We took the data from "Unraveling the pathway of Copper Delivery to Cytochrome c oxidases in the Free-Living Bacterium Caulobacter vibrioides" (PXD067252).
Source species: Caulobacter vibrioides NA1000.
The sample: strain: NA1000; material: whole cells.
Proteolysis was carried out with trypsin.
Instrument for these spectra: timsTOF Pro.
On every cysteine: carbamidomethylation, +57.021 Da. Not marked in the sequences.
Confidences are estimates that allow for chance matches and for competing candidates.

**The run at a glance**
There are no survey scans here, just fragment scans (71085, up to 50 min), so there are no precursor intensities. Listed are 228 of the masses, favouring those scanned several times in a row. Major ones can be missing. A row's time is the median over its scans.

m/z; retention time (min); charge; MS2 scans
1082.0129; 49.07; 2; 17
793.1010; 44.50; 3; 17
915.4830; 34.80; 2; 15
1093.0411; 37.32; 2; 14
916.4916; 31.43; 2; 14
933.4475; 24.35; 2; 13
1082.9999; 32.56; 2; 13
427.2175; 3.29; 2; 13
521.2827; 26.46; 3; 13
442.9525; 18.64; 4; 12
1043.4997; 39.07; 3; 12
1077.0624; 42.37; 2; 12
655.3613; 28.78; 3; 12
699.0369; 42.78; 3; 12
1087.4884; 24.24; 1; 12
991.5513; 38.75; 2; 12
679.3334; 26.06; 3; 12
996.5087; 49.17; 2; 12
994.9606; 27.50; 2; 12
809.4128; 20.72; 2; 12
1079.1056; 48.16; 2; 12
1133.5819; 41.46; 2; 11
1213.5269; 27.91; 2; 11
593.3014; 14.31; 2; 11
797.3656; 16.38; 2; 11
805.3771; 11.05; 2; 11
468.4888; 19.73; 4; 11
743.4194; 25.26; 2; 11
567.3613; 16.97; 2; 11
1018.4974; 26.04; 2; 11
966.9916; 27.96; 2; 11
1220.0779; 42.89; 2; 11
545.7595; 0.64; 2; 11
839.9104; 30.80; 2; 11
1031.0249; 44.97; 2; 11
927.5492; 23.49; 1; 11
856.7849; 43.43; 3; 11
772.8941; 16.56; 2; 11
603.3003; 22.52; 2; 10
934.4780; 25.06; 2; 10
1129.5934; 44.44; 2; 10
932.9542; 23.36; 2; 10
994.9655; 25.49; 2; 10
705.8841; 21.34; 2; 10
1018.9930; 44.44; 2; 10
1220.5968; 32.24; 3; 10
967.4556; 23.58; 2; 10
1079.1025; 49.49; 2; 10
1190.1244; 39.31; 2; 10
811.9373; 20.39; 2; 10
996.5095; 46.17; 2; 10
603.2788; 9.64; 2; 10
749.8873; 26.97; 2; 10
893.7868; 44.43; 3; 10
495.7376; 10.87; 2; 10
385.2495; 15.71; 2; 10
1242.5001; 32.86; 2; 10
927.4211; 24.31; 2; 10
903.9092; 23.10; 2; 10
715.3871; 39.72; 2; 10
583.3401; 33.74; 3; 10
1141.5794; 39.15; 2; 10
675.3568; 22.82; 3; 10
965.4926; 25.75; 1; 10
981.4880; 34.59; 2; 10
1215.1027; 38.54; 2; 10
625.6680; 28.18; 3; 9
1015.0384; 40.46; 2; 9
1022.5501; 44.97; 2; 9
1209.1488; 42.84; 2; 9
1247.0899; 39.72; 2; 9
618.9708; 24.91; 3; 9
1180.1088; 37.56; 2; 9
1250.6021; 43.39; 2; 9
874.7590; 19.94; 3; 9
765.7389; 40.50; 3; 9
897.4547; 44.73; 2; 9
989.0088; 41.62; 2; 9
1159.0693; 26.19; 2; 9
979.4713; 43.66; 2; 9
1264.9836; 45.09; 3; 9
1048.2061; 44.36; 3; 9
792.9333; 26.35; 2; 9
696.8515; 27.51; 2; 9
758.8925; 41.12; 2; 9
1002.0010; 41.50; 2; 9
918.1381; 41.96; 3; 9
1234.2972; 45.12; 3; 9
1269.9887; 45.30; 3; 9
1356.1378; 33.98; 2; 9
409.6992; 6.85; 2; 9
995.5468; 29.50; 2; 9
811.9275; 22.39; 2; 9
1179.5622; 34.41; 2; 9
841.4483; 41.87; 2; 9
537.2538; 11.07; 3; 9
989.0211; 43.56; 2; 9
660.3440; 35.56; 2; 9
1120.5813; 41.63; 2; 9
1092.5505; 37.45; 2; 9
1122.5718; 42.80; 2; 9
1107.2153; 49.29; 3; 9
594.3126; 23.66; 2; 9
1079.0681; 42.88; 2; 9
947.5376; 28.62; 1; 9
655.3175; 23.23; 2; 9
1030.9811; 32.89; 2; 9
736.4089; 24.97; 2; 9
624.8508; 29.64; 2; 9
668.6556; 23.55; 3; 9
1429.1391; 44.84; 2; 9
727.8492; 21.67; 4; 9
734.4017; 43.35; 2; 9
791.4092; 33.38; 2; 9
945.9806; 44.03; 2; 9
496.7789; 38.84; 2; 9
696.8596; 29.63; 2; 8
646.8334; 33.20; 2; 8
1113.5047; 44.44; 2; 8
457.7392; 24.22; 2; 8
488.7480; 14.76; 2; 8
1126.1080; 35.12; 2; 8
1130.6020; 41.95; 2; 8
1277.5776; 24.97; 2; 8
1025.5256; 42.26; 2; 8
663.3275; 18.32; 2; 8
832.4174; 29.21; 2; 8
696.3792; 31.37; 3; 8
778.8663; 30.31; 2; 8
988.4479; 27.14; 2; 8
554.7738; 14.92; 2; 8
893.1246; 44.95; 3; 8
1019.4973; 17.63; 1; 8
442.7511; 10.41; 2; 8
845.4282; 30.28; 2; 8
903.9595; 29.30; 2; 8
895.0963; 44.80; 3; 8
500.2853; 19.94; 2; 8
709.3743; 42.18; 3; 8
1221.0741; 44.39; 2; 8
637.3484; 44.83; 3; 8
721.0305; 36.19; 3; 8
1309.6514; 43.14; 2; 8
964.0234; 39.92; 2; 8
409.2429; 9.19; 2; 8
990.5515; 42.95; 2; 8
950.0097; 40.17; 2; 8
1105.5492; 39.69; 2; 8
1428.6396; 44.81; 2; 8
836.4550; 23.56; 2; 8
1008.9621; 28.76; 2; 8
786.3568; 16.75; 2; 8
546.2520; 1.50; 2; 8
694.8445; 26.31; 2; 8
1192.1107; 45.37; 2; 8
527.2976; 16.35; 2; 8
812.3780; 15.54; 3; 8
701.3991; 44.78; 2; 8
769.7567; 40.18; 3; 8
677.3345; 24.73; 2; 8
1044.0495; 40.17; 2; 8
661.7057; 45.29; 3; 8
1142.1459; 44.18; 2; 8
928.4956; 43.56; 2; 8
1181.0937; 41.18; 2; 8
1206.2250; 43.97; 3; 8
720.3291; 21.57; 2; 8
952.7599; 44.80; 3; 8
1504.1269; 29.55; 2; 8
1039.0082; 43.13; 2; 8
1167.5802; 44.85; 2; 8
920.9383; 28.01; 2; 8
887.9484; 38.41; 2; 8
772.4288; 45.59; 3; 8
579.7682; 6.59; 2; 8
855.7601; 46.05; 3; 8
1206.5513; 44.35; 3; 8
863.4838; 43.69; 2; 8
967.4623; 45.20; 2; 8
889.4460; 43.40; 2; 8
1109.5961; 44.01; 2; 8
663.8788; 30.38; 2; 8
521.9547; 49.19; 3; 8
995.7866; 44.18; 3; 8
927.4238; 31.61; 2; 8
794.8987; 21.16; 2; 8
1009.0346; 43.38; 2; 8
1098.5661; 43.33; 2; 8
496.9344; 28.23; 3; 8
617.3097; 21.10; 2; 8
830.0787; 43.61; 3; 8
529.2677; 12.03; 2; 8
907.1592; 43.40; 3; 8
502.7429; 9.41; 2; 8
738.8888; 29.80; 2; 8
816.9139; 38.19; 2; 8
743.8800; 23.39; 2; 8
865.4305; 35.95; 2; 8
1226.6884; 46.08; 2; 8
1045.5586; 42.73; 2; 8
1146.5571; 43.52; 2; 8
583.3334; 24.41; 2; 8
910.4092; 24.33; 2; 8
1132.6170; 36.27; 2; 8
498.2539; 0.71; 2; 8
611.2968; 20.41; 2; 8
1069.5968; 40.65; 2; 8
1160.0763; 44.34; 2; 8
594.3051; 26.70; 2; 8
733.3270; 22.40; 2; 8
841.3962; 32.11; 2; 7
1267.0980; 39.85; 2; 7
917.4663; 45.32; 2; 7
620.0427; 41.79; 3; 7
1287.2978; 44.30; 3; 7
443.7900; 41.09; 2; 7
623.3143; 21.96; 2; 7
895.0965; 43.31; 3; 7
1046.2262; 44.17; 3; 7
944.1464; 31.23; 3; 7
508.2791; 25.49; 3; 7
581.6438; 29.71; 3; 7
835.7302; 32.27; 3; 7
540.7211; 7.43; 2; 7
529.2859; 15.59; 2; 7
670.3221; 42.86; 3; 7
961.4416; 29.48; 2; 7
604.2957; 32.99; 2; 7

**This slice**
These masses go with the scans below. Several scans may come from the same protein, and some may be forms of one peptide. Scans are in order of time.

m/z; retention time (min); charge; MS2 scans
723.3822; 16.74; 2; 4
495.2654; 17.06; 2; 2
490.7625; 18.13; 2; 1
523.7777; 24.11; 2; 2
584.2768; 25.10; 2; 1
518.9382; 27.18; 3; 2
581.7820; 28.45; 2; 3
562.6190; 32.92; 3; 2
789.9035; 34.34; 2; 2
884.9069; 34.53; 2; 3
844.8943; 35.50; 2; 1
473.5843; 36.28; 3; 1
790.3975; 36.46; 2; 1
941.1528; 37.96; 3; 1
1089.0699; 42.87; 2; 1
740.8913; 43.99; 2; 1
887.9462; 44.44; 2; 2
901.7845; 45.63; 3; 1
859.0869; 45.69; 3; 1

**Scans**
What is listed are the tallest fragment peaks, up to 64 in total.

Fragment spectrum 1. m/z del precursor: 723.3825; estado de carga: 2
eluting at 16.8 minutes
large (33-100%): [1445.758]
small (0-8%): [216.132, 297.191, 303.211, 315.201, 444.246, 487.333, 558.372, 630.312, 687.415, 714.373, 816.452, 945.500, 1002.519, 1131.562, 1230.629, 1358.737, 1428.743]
Suggested sequence: SKVEGEEEAALKR, 99%
Marked peaks: 216.132 -> b2, 297.191 -> b3-H2O, 303.211 -> y2, 315.201 -> b3, 444.246 -> b4, 487.333 -> y4, 558.372 -> y5, 630.312 -> b6, 687.415 -> y6, 714.373 -> parent-H2O^2+, 816.452 -> y7, 945.500 -> y8, 1002.519 -> y9, 1131.562 -> y10, 1230.629 -> y11, 1358.737 -> y12, 1445.758 -> parent

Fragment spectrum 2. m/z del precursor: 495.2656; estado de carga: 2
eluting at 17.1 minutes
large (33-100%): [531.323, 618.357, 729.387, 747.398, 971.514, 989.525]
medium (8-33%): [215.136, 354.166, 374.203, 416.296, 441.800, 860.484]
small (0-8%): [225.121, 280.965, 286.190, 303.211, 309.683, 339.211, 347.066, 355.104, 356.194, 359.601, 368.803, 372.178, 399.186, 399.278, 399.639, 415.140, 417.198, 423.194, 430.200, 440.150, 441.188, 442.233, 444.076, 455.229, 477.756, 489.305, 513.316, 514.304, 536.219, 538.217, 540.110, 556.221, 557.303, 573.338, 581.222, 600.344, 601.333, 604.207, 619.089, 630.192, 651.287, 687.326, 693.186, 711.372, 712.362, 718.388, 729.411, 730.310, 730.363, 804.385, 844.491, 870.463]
Suggested sequence: ELESDLKR, 99%
Marked peaks: 215.136 -> a2, 225.121 -> b2-H2O, 286.190 -> y2-NH3, 303.211 -> y2, 309.683 -> y5^2+, 354.166 -> b3-H2O, 372.178 -> b3, 374.203 -> y6^2+, 399.278 -> y3-NH3, 416.296 -> y3, 513.316 -> y4-H2O, 514.304 -> y4-NH3, 531.323 -> y4, 556.221 -> b5-H2O, 600.344 -> y5-H2O, 601.333 -> y5-NH3, 618.357 -> y5, 687.326 -> b6, 729.387 -> y6-H2O, 730.363 -> y6-NH3, 747.398 -> y6, 860.484 -> y7, 989.525 -> parent

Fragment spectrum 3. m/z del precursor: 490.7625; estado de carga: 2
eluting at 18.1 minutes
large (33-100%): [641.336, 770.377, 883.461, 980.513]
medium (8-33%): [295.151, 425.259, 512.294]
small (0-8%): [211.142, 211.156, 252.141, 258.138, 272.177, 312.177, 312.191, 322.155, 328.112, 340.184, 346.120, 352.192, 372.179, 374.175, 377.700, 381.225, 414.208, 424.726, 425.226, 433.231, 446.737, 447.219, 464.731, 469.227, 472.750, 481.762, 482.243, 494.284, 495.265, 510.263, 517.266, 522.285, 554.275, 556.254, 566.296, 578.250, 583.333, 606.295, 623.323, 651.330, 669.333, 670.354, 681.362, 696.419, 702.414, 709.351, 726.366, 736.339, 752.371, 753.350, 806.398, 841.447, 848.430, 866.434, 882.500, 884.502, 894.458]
Suggested sequence: PLEESLHR, 99%
Marked peaks: 211.142 -> b2, 295.151 -> y2-NH3, 312.177 -> y2, 312.191 -> a3, 328.112 -> EES-H2O internal, 340.184 -> b3, 346.120 -> EES internal, 425.259 -> y3, 433.231 -> y7-H2O^2+, 469.227 -> b4, 481.762 -> parent-H2O^2+, 482.243 -> parent-NH3^2+, 494.284 -> y4-H2O, 495.265 -> y4-NH3, 512.294 -> y4, 556.254 -> b5, 623.323 -> y5-H2O, 641.336 -> y5, 651.330 -> b6-H2O, 669.333 -> b6, 752.371 -> y6-H2O, 753.350 -> y6-NH3, 770.377 -> y6, 806.398 -> b7, 866.434 -> y7-NH3, 883.461 -> y7, 980.513 -> parent

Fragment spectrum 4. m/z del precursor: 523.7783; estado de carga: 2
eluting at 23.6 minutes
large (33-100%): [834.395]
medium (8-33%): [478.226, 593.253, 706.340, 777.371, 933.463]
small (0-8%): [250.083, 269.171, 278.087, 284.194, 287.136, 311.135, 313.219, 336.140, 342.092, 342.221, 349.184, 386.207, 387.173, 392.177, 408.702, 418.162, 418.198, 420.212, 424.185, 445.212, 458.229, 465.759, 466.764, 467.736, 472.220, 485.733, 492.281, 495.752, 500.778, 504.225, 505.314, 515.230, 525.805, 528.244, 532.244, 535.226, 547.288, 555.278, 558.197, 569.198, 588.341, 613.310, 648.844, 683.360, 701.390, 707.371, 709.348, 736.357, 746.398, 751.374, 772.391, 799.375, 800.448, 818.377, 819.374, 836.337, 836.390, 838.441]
Suggested sequence: LVGALDESSR, 99%
Marked peaks: 349.184 -> y3, 458.229 -> y9-H2O^2+, 478.226 -> y4, 593.253 -> y5, 706.340 -> y6, 777.371 -> y7, 834.395 -> y8, 933.463 -> y9

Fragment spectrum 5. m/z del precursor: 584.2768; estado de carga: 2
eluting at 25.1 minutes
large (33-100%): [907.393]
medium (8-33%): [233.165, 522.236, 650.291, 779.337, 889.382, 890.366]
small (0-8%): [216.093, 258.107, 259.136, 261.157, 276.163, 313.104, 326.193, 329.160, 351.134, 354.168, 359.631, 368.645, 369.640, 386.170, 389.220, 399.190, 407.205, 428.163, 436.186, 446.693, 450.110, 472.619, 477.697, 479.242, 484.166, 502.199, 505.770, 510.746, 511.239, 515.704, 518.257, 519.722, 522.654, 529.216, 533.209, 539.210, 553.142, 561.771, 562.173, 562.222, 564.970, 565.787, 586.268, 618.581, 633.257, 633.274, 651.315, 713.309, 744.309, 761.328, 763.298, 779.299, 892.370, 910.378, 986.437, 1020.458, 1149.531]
Suggested sequence: FLQEQDMTR, 99%
Marked peaks: 233.165 -> a2, 258.107 -> QE internal, 259.136 -> y2-NH3, 261.157 -> b2, 276.163 -> y2, 389.220 -> b3, 407.205 -> y3, 510.746 -> y8^2+, 518.257 -> b4, 522.236 -> y4, 633.274 -> y5-NH3, 650.291 -> y5, 744.309 -> b6-NH3, 761.328 -> y6-H2O, 779.337 -> y6, 889.382 -> y7-H2O, 890.366 -> y7-NH3, 892.370 -> b7, 907.393 -> y7, 1020.458 -> y8

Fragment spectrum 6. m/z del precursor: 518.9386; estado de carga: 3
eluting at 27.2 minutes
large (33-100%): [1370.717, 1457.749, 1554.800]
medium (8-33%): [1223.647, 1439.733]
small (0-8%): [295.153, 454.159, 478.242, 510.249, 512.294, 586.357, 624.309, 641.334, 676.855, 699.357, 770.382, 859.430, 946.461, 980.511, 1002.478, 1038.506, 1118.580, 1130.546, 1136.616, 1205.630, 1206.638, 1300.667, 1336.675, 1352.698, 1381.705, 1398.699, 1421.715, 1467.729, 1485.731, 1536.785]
Against scan 3, this peptide measures about 574.28 Da heavier. Recurring here: scan 3's y4, y5 and y6. Moved by the same mass: that scan's b5 to 1130.546 (b10 here), y7 to 1457.749 (y12 here).
Suggested sequence: PSFSRPLEESLHR, 99%
Marked peaks: 295.153 -> y2-NH3, 478.242 -> SFSR internal, 512.294 -> y4, 624.309 -> y5-NH3, 641.334 -> y5, 676.855 -> y11-H2O^2+, 770.382 -> y6, 980.511 -> y8, 1130.546 -> b10, 1136.616 -> y9, 1205.630 -> y10-H2O, 1206.638 -> y10-H2O isotope, 1223.647 -> y10, 1352.698 -> y11-H2O, 1370.717 -> y11, 1439.733 -> y12-H2O, 1457.749 -> y12, 1554.800 -> parent

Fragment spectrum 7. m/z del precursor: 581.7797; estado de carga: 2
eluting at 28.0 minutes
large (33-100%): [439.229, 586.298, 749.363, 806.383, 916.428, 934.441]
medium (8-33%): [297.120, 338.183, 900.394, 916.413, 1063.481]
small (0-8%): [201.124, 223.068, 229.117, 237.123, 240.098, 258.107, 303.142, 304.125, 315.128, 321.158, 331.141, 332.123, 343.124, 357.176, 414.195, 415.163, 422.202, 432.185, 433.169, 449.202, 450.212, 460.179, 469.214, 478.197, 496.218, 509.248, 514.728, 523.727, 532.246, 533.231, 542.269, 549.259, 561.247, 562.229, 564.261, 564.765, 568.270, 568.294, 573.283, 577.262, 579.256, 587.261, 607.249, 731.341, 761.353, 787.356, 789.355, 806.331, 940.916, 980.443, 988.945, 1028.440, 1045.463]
Suggested sequence: VEQGYFTYR, 99%
Marked peaks: 201.124 -> a2, 229.117 -> b2, 240.098 -> EQ-H2O internal, 258.107 -> EQ internal, 297.120 -> EQG-H2O internal, 315.128 -> EQG internal, 321.158 -> y2-NH3, 338.183 -> y2, 357.176 -> b3, 414.195 -> b4, 422.202 -> y3-NH3, 439.229 -> y3, 478.197 -> EQGY internal, 496.218 -> QGYF internal, 523.727 -> y8-NH3^2+, 532.246 -> y8^2+, 568.294 -> y4-H2O, 577.262 -> b5, 586.298 -> y4, 749.363 -> y5, 789.355 -> y6-NH3, 806.383 -> y6, 916.428 -> y7-H2O, 934.441 -> y7, 1045.463 -> y8-H2O, 1063.481 -> y8

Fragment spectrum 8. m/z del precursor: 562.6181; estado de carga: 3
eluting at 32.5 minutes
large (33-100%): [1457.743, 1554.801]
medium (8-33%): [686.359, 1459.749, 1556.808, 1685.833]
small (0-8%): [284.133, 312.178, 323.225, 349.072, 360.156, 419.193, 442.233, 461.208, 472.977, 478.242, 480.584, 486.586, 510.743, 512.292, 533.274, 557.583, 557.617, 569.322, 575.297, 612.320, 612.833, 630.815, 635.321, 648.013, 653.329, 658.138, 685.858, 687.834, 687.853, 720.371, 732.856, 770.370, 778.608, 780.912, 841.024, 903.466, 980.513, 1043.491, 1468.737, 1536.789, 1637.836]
Relative to scan 6, the neutral mass is about 131.04 Da heavier. The peaks in common include scan 6's y4, y6, y8 and y12.
Suggested sequence: MPSFSRPLEESLHR, 99%
Marked peaks: 312.178 -> y2, 419.193 -> PSFS internal, 442.233 -> y7^2+, 478.242 -> SFSR internal, 486.586 -> y12^3+, 512.292 -> y4, 612.320 -> y10^2+, 685.858 -> y11^2+, 686.359 -> y11^2+ isotope, 687.834 -> b12^2+, 720.371 -> y12-H2O^2+, 770.370 -> y6, 980.513 -> y8, 1457.743 -> y12, 1536.789 -> y13-H2O, 1554.801 -> y13, 1685.833 -> parent

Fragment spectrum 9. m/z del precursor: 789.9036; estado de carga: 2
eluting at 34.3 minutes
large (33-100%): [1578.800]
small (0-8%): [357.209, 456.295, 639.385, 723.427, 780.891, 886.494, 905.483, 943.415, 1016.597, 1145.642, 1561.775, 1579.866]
Suggested sequence: NGFDELYGARPLAR, 60%
Marked peaks: 456.295 -> y4, 723.427 -> y7-NH3, 780.891 -> parent-H2O^2+, 886.494 -> y8-NH3, 1016.597 -> y9, 1145.642 -> y10, 1578.800 -> parent

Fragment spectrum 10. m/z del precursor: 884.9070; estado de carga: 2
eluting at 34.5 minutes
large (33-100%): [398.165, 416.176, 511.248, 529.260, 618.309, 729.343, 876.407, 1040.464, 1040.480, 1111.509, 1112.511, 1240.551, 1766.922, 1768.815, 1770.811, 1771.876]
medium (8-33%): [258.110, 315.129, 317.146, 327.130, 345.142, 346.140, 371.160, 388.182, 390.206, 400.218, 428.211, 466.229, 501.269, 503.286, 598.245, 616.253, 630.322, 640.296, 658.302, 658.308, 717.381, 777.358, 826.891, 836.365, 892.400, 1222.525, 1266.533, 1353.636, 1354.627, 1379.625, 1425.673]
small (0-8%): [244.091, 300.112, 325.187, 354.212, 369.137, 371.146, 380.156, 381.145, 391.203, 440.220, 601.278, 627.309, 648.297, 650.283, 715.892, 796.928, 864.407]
Suggested sequence: TGGEALEAYCVDLNEK, 99%
Marked peaks: 244.091 -> NE internal, 258.110 -> GEA internal, 315.129 -> GGEA internal, 317.146 -> a4, 327.130 -> b4-H2O, 345.142 -> b4, 388.182 -> a5, 390.206 -> y3, 398.165 -> b5-H2O, 416.176 -> b5, 501.269 -> a6, 503.286 -> y4, 511.248 -> b6-H2O, 529.260 -> b6, 601.278 -> y5-NH3, 618.309 -> y5, 640.296 -> b7-H2O, 658.302 -> b7, 717.381 -> y6, 729.343 -> b8, 777.358 -> y13^2+, 864.407 -> a9, 876.407 -> parent-NH3^2+, 892.400 -> b9, 1040.464 -> y8, 1111.509 -> y9, 1112.511 -> y9 isotope, 1222.525 -> y10-H2O, 1240.551 -> y10, 1266.533 -> b12, 1353.636 -> y11, 1379.625 -> b13, 1768.815 -> parent

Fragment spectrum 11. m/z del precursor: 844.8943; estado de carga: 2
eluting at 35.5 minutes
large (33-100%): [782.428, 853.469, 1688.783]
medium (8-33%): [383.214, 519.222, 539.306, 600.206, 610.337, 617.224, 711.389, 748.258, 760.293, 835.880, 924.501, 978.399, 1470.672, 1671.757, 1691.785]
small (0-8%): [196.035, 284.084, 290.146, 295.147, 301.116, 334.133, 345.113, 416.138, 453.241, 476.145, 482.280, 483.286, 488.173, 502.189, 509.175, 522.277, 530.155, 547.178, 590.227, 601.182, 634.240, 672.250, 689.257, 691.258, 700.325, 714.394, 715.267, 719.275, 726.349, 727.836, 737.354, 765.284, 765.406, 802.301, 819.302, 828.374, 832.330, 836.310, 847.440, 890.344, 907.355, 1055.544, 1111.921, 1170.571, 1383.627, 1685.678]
Suggested sequence: FAANDDMAAATAGVAHR, 99%
Marked peaks: 290.146 -> b3, 295.147 -> y2-NH3, 301.116 -> AND internal, 383.214 -> y3, 416.138 -> ANDD internal, 476.145 -> NDDM internal, 482.280 -> y4, 502.189 -> b5-NH3, 519.222 -> b5, 522.277 -> y5-NH3, 539.306 -> y5, 610.337 -> y6, 617.224 -> b6-NH3, 634.240 -> b6, 700.325 -> y14^2+, 711.389 -> y7, 748.258 -> b7-NH3, 765.284 -> b7, 765.406 -> y8-NH3, 782.428 -> y8, 819.302 -> b8-NH3, 835.880 -> parent-H2O^2+, 836.310 -> b8, 853.469 -> y9, 890.344 -> b9-NH3, 907.355 -> b9, 924.501 -> y10, 978.399 -> b10, 1055.544 -> y11, 1170.571 -> y12, 1470.672 -> y15, 1688.783 -> parent

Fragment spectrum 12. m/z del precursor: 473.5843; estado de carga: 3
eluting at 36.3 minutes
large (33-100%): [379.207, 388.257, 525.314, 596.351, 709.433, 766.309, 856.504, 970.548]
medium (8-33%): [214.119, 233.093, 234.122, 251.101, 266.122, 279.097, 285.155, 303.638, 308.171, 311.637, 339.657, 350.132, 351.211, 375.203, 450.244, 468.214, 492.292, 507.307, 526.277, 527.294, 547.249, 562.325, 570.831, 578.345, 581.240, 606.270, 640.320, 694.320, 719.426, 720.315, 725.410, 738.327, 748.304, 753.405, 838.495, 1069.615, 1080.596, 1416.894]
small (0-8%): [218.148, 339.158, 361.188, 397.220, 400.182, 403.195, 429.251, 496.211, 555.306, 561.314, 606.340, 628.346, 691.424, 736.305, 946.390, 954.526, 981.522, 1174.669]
Suggested sequence: YDAVNFIAHGIAK, 99%
Marked peaks: 214.119 -> VN internal, 218.148 -> y2, 251.101 -> a2, 266.122 -> AHG internal, 279.097 -> b2, 285.155 -> AVN internal, 308.171 -> HGI internal, 350.132 -> b3, 361.188 -> VNF internal, 375.203 -> NFI internal, 379.207 -> IAHG internal, 388.257 -> y4, 400.182 -> DAVN internal, 525.314 -> y5, 570.831 -> y11^2+, 596.351 -> y6, 628.346 -> y12^2+, 709.433 -> y7, 856.504 -> y8, 970.548 -> y9, 1069.615 -> y10

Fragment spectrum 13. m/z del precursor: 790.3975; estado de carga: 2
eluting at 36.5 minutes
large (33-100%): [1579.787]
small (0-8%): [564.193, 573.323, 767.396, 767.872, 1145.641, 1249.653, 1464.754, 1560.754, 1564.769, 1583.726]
Suggested sequence: N[+0.9840]GFDELYGARPLAR, 60%
Marked peaks: 564.193 -> b5, 573.323 -> y10^2+, 1145.641 -> y10, 1464.754 -> y13, 1579.787 -> parent

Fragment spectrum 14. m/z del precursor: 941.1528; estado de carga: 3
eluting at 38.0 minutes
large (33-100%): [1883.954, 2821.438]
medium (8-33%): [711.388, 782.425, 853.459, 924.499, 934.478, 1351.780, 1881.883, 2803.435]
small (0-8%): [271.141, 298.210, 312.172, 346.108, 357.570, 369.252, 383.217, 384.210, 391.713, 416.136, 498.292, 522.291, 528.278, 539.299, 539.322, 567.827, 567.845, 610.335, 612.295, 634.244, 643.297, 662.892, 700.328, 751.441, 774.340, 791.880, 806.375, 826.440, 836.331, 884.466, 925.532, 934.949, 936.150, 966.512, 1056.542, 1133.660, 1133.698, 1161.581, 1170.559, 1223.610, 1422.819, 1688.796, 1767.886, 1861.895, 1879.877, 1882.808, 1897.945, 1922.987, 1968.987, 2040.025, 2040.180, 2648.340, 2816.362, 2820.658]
Against scan 11, the neutral mass is about 1132.66 Da heavier. Shared peaks include that scan's y5, y6, y7, y8, y9, y10, y12 and y14^2+. Moved by the same mass: scan 11's b3 to 1422.819 (b14 here), b7 to 1897.945 (b18 here), b8 to 1968.987 (b19 here), b9 to 2040.025 (b20 here).
Suggested sequence: LLAAEPRPTAIFAANDDMAAATAGVAHR, 99%
Marked peaks: 298.210 -> b3, 312.172 -> y2, 369.252 -> b4, 383.217 -> y3, 391.713 -> y8^2+, 498.292 -> b5, 528.278 -> y11^2+, 539.299 -> y5, 610.335 -> y6, 643.297 -> y13^2+, 700.328 -> y14^2+, 711.388 -> y7, 751.441 -> b7, 782.425 -> y8, 826.440 -> b16^2+, 853.459 -> y9, 924.499 -> y10, 1133.660 -> b11, 1161.581 -> b24-H2O^2+, 1170.559 -> y12, 1351.780 -> b13, 1422.819 -> b14, 1688.796 -> y17, 1897.945 -> b18, 1968.987 -> b19, 2040.025 -> b20, 2821.438 -> parent

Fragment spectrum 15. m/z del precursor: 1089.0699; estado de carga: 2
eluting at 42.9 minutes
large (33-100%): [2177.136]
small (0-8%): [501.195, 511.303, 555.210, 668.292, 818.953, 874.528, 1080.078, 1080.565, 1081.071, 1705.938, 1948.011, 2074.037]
Suggested sequence: IDNEAAAFELTQHLIGLGHK, 60%
Marked peaks: 511.303 -> y5, 668.292 -> b7-NH3, 874.528 -> y8, 1080.078 -> parent-H2O^2+, 1080.565 -> parent-NH3^2+, 1705.938 -> y16, 2177.136 -> parent

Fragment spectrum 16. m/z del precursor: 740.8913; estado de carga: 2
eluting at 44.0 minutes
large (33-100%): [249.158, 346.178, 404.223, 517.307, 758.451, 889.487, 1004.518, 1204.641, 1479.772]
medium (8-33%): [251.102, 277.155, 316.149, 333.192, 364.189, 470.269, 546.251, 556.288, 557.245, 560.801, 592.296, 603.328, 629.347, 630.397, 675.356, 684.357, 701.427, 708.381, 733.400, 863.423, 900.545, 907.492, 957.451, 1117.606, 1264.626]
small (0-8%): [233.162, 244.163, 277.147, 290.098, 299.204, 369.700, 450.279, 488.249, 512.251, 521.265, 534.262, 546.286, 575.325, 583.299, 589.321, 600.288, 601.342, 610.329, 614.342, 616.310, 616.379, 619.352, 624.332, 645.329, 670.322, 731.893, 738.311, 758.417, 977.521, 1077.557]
Suggested sequence: IYSLDMGALLAGTR, 99%
Marked peaks: 249.158 -> a2, 251.102 -> YS internal, 277.155 -> b2, 316.149 -> SLD internal, 333.192 -> y3, 346.178 -> b3-H2O, 364.189 -> b3, 404.223 -> y4, 517.307 -> y5, 592.296 -> b5, 630.397 -> y6, 675.356 -> y13-H2O^2+, 684.357 -> y13^2+, 701.427 -> y7, 731.893 -> parent-H2O^2+, 758.451 -> y8, 889.487 -> y9, 1004.518 -> y10, 1077.557 -> b10, 1117.606 -> y11, 1204.641 -> y12

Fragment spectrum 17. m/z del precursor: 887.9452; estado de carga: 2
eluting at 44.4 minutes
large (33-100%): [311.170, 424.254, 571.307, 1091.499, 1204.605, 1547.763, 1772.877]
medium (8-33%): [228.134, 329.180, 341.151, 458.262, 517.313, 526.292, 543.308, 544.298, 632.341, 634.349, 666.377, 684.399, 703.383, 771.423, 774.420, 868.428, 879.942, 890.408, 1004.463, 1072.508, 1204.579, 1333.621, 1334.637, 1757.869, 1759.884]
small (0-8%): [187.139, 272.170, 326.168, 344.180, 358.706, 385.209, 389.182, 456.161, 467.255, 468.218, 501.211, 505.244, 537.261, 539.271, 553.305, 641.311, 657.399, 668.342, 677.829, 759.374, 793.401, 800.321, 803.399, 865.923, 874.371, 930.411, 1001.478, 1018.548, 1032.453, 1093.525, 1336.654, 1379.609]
Suggested sequence: NITIELSDDAADWLAK, 99%
Marked peaks: 228.134 -> b2, 311.170 -> b3-H2O, 326.168 -> TIE-H2O internal, 329.180 -> b3, 344.180 -> TIE internal, 424.254 -> b4-H2O, 517.313 -> y4, 553.305 -> b5-H2O, 571.307 -> b5, 632.341 -> y5, 666.377 -> b6-H2O, 684.399 -> b6, 703.383 -> y6, 771.423 -> b7, 774.420 -> y7, 868.428 -> b8-H2O, 1001.478 -> b9, 1004.463 -> y9, 1072.508 -> b10, 1091.499 -> y10, 1204.579 -> y11, 1333.621 -> y12, 1547.763 -> y14

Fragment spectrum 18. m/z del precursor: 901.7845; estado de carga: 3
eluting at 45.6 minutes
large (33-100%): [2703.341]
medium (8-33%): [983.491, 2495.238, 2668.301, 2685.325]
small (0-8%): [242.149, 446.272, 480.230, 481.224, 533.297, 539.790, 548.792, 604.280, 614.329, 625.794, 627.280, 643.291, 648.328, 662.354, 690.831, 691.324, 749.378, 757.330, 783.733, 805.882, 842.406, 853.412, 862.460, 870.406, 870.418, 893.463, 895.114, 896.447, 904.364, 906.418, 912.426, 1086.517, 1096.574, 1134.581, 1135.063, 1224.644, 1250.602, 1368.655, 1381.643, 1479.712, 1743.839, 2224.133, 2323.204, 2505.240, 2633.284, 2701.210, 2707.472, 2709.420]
Suggested sequence: AHGDVYNILLQVMDNGTLTDSNGKK, 99%
Marked peaks: 446.272 -> y4, 533.297 -> y5, 539.790 -> b10-H2O^2+, 548.792 -> b10^2+, 643.291 -> b6, 648.328 -> y6, 662.354 -> b12^2+, 690.831 -> y13^2+, 749.378 -> y7, 757.330 -> b7, 842.406 -> b15^2+, 862.460 -> y8, 870.406 -> b8, 912.426 -> b17-H2O^2+, 983.491 -> b9, 1096.574 -> b10, 1134.581 -> y11, 1224.644 -> b11, 1479.712 -> y14, 2224.133 -> y20, 2323.204 -> y21, 2495.238 -> y23, 2703.341 -> parent

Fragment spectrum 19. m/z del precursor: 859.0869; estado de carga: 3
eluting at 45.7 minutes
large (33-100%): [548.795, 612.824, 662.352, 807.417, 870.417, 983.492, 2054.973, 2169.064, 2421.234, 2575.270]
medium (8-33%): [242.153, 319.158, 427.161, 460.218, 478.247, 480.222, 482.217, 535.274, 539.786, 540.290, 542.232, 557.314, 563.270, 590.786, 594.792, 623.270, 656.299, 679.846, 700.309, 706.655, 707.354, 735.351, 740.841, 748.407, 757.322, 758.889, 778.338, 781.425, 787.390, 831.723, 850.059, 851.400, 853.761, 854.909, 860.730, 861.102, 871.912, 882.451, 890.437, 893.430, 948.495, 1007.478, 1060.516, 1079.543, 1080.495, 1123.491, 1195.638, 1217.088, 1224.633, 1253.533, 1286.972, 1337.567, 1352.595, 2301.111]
Relative to scan 18, this peptide measures about 128.09 Da lighter. Recurring here: that scan's b7, b8, b9, b10^2+, b11 and b12^2+.
Suggested sequence: AHGDVYNILLQVMDNGTLTDSNGK, 90%
Marked peaks: 480.222 -> b5, 539.786 -> b10-H2O^2+, 540.290 -> b10-NH3^2+, 548.795 -> b10^2+, 612.824 -> b11^2+, 662.352 -> b12^2+, 757.322 -> b7, 870.417 -> b8, 983.492 -> b9, 1079.543 -> b10-NH3, 1224.633 -> b11

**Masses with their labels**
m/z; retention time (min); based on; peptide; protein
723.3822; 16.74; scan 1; SKVEGEEEAALKR; clpA
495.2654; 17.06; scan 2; ELESDLKR; clpA
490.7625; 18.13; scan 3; PLEESLHR; clpA
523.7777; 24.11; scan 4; LVGALDESSR; xylR
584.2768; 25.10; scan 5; FLQEQDMTR; clpA
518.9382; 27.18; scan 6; PSFSRPLEESLHR; clpA
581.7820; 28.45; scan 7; VEQGYFTYR; xylR
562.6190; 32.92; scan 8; MPSFSRPLEESLHR; clpA
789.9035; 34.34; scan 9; NGFDELYGARPLAR (uncertain); clpA, if the peptide is right
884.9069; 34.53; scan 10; TGGEALEAYCVDLNEK; clpA
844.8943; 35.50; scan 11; FAANDDMAAATAGVAHR; xylR
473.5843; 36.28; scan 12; YDAVNFIAHGIAK; clpA
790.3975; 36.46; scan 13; N[+0.9840]GFDELYGARPLAR (uncertain); clpA, if the peptide is right
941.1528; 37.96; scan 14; LLAAEPRPTAIFAANDDMAAATAGVAHR; xylR
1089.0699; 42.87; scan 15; IDNEAAAFELTQHLIGLGHK (uncertain); xylR, if the peptide is right
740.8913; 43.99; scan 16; IYSLDMGALLAGTR; clpA
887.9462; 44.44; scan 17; NITIELSDDAADWLAK; clpA
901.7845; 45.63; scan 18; AHGDVYNILLQVMDNGTLTDSNGKK; clpA
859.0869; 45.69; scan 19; AHGDVYNILLQVMDNGTLTDSNGK; clpA

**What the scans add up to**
- Scans 1, 2, 3, 5, 6, 8, 10, 12, 16, 17, 18 and 19: 12 peptides of ATP-dependent clp protease ATP-binding subunit ClpA (clpA, A0A0H3C9D6). These scans cover residues 1-14, 124-145, 176-191, 257-270, 463-470, 581-605, 634-646 and 689-704 of its 776 residues. Scans 9 and 13 may belong here too.
- Scans 4, 7, 11 and 14: 4 peptides of Transcriptional regulator xylR (xylR, A0A0H3CCI6). These scans cover residues 92-101, 228-236 and 245-272 of its 351 residues. Scan 15 may belong here too.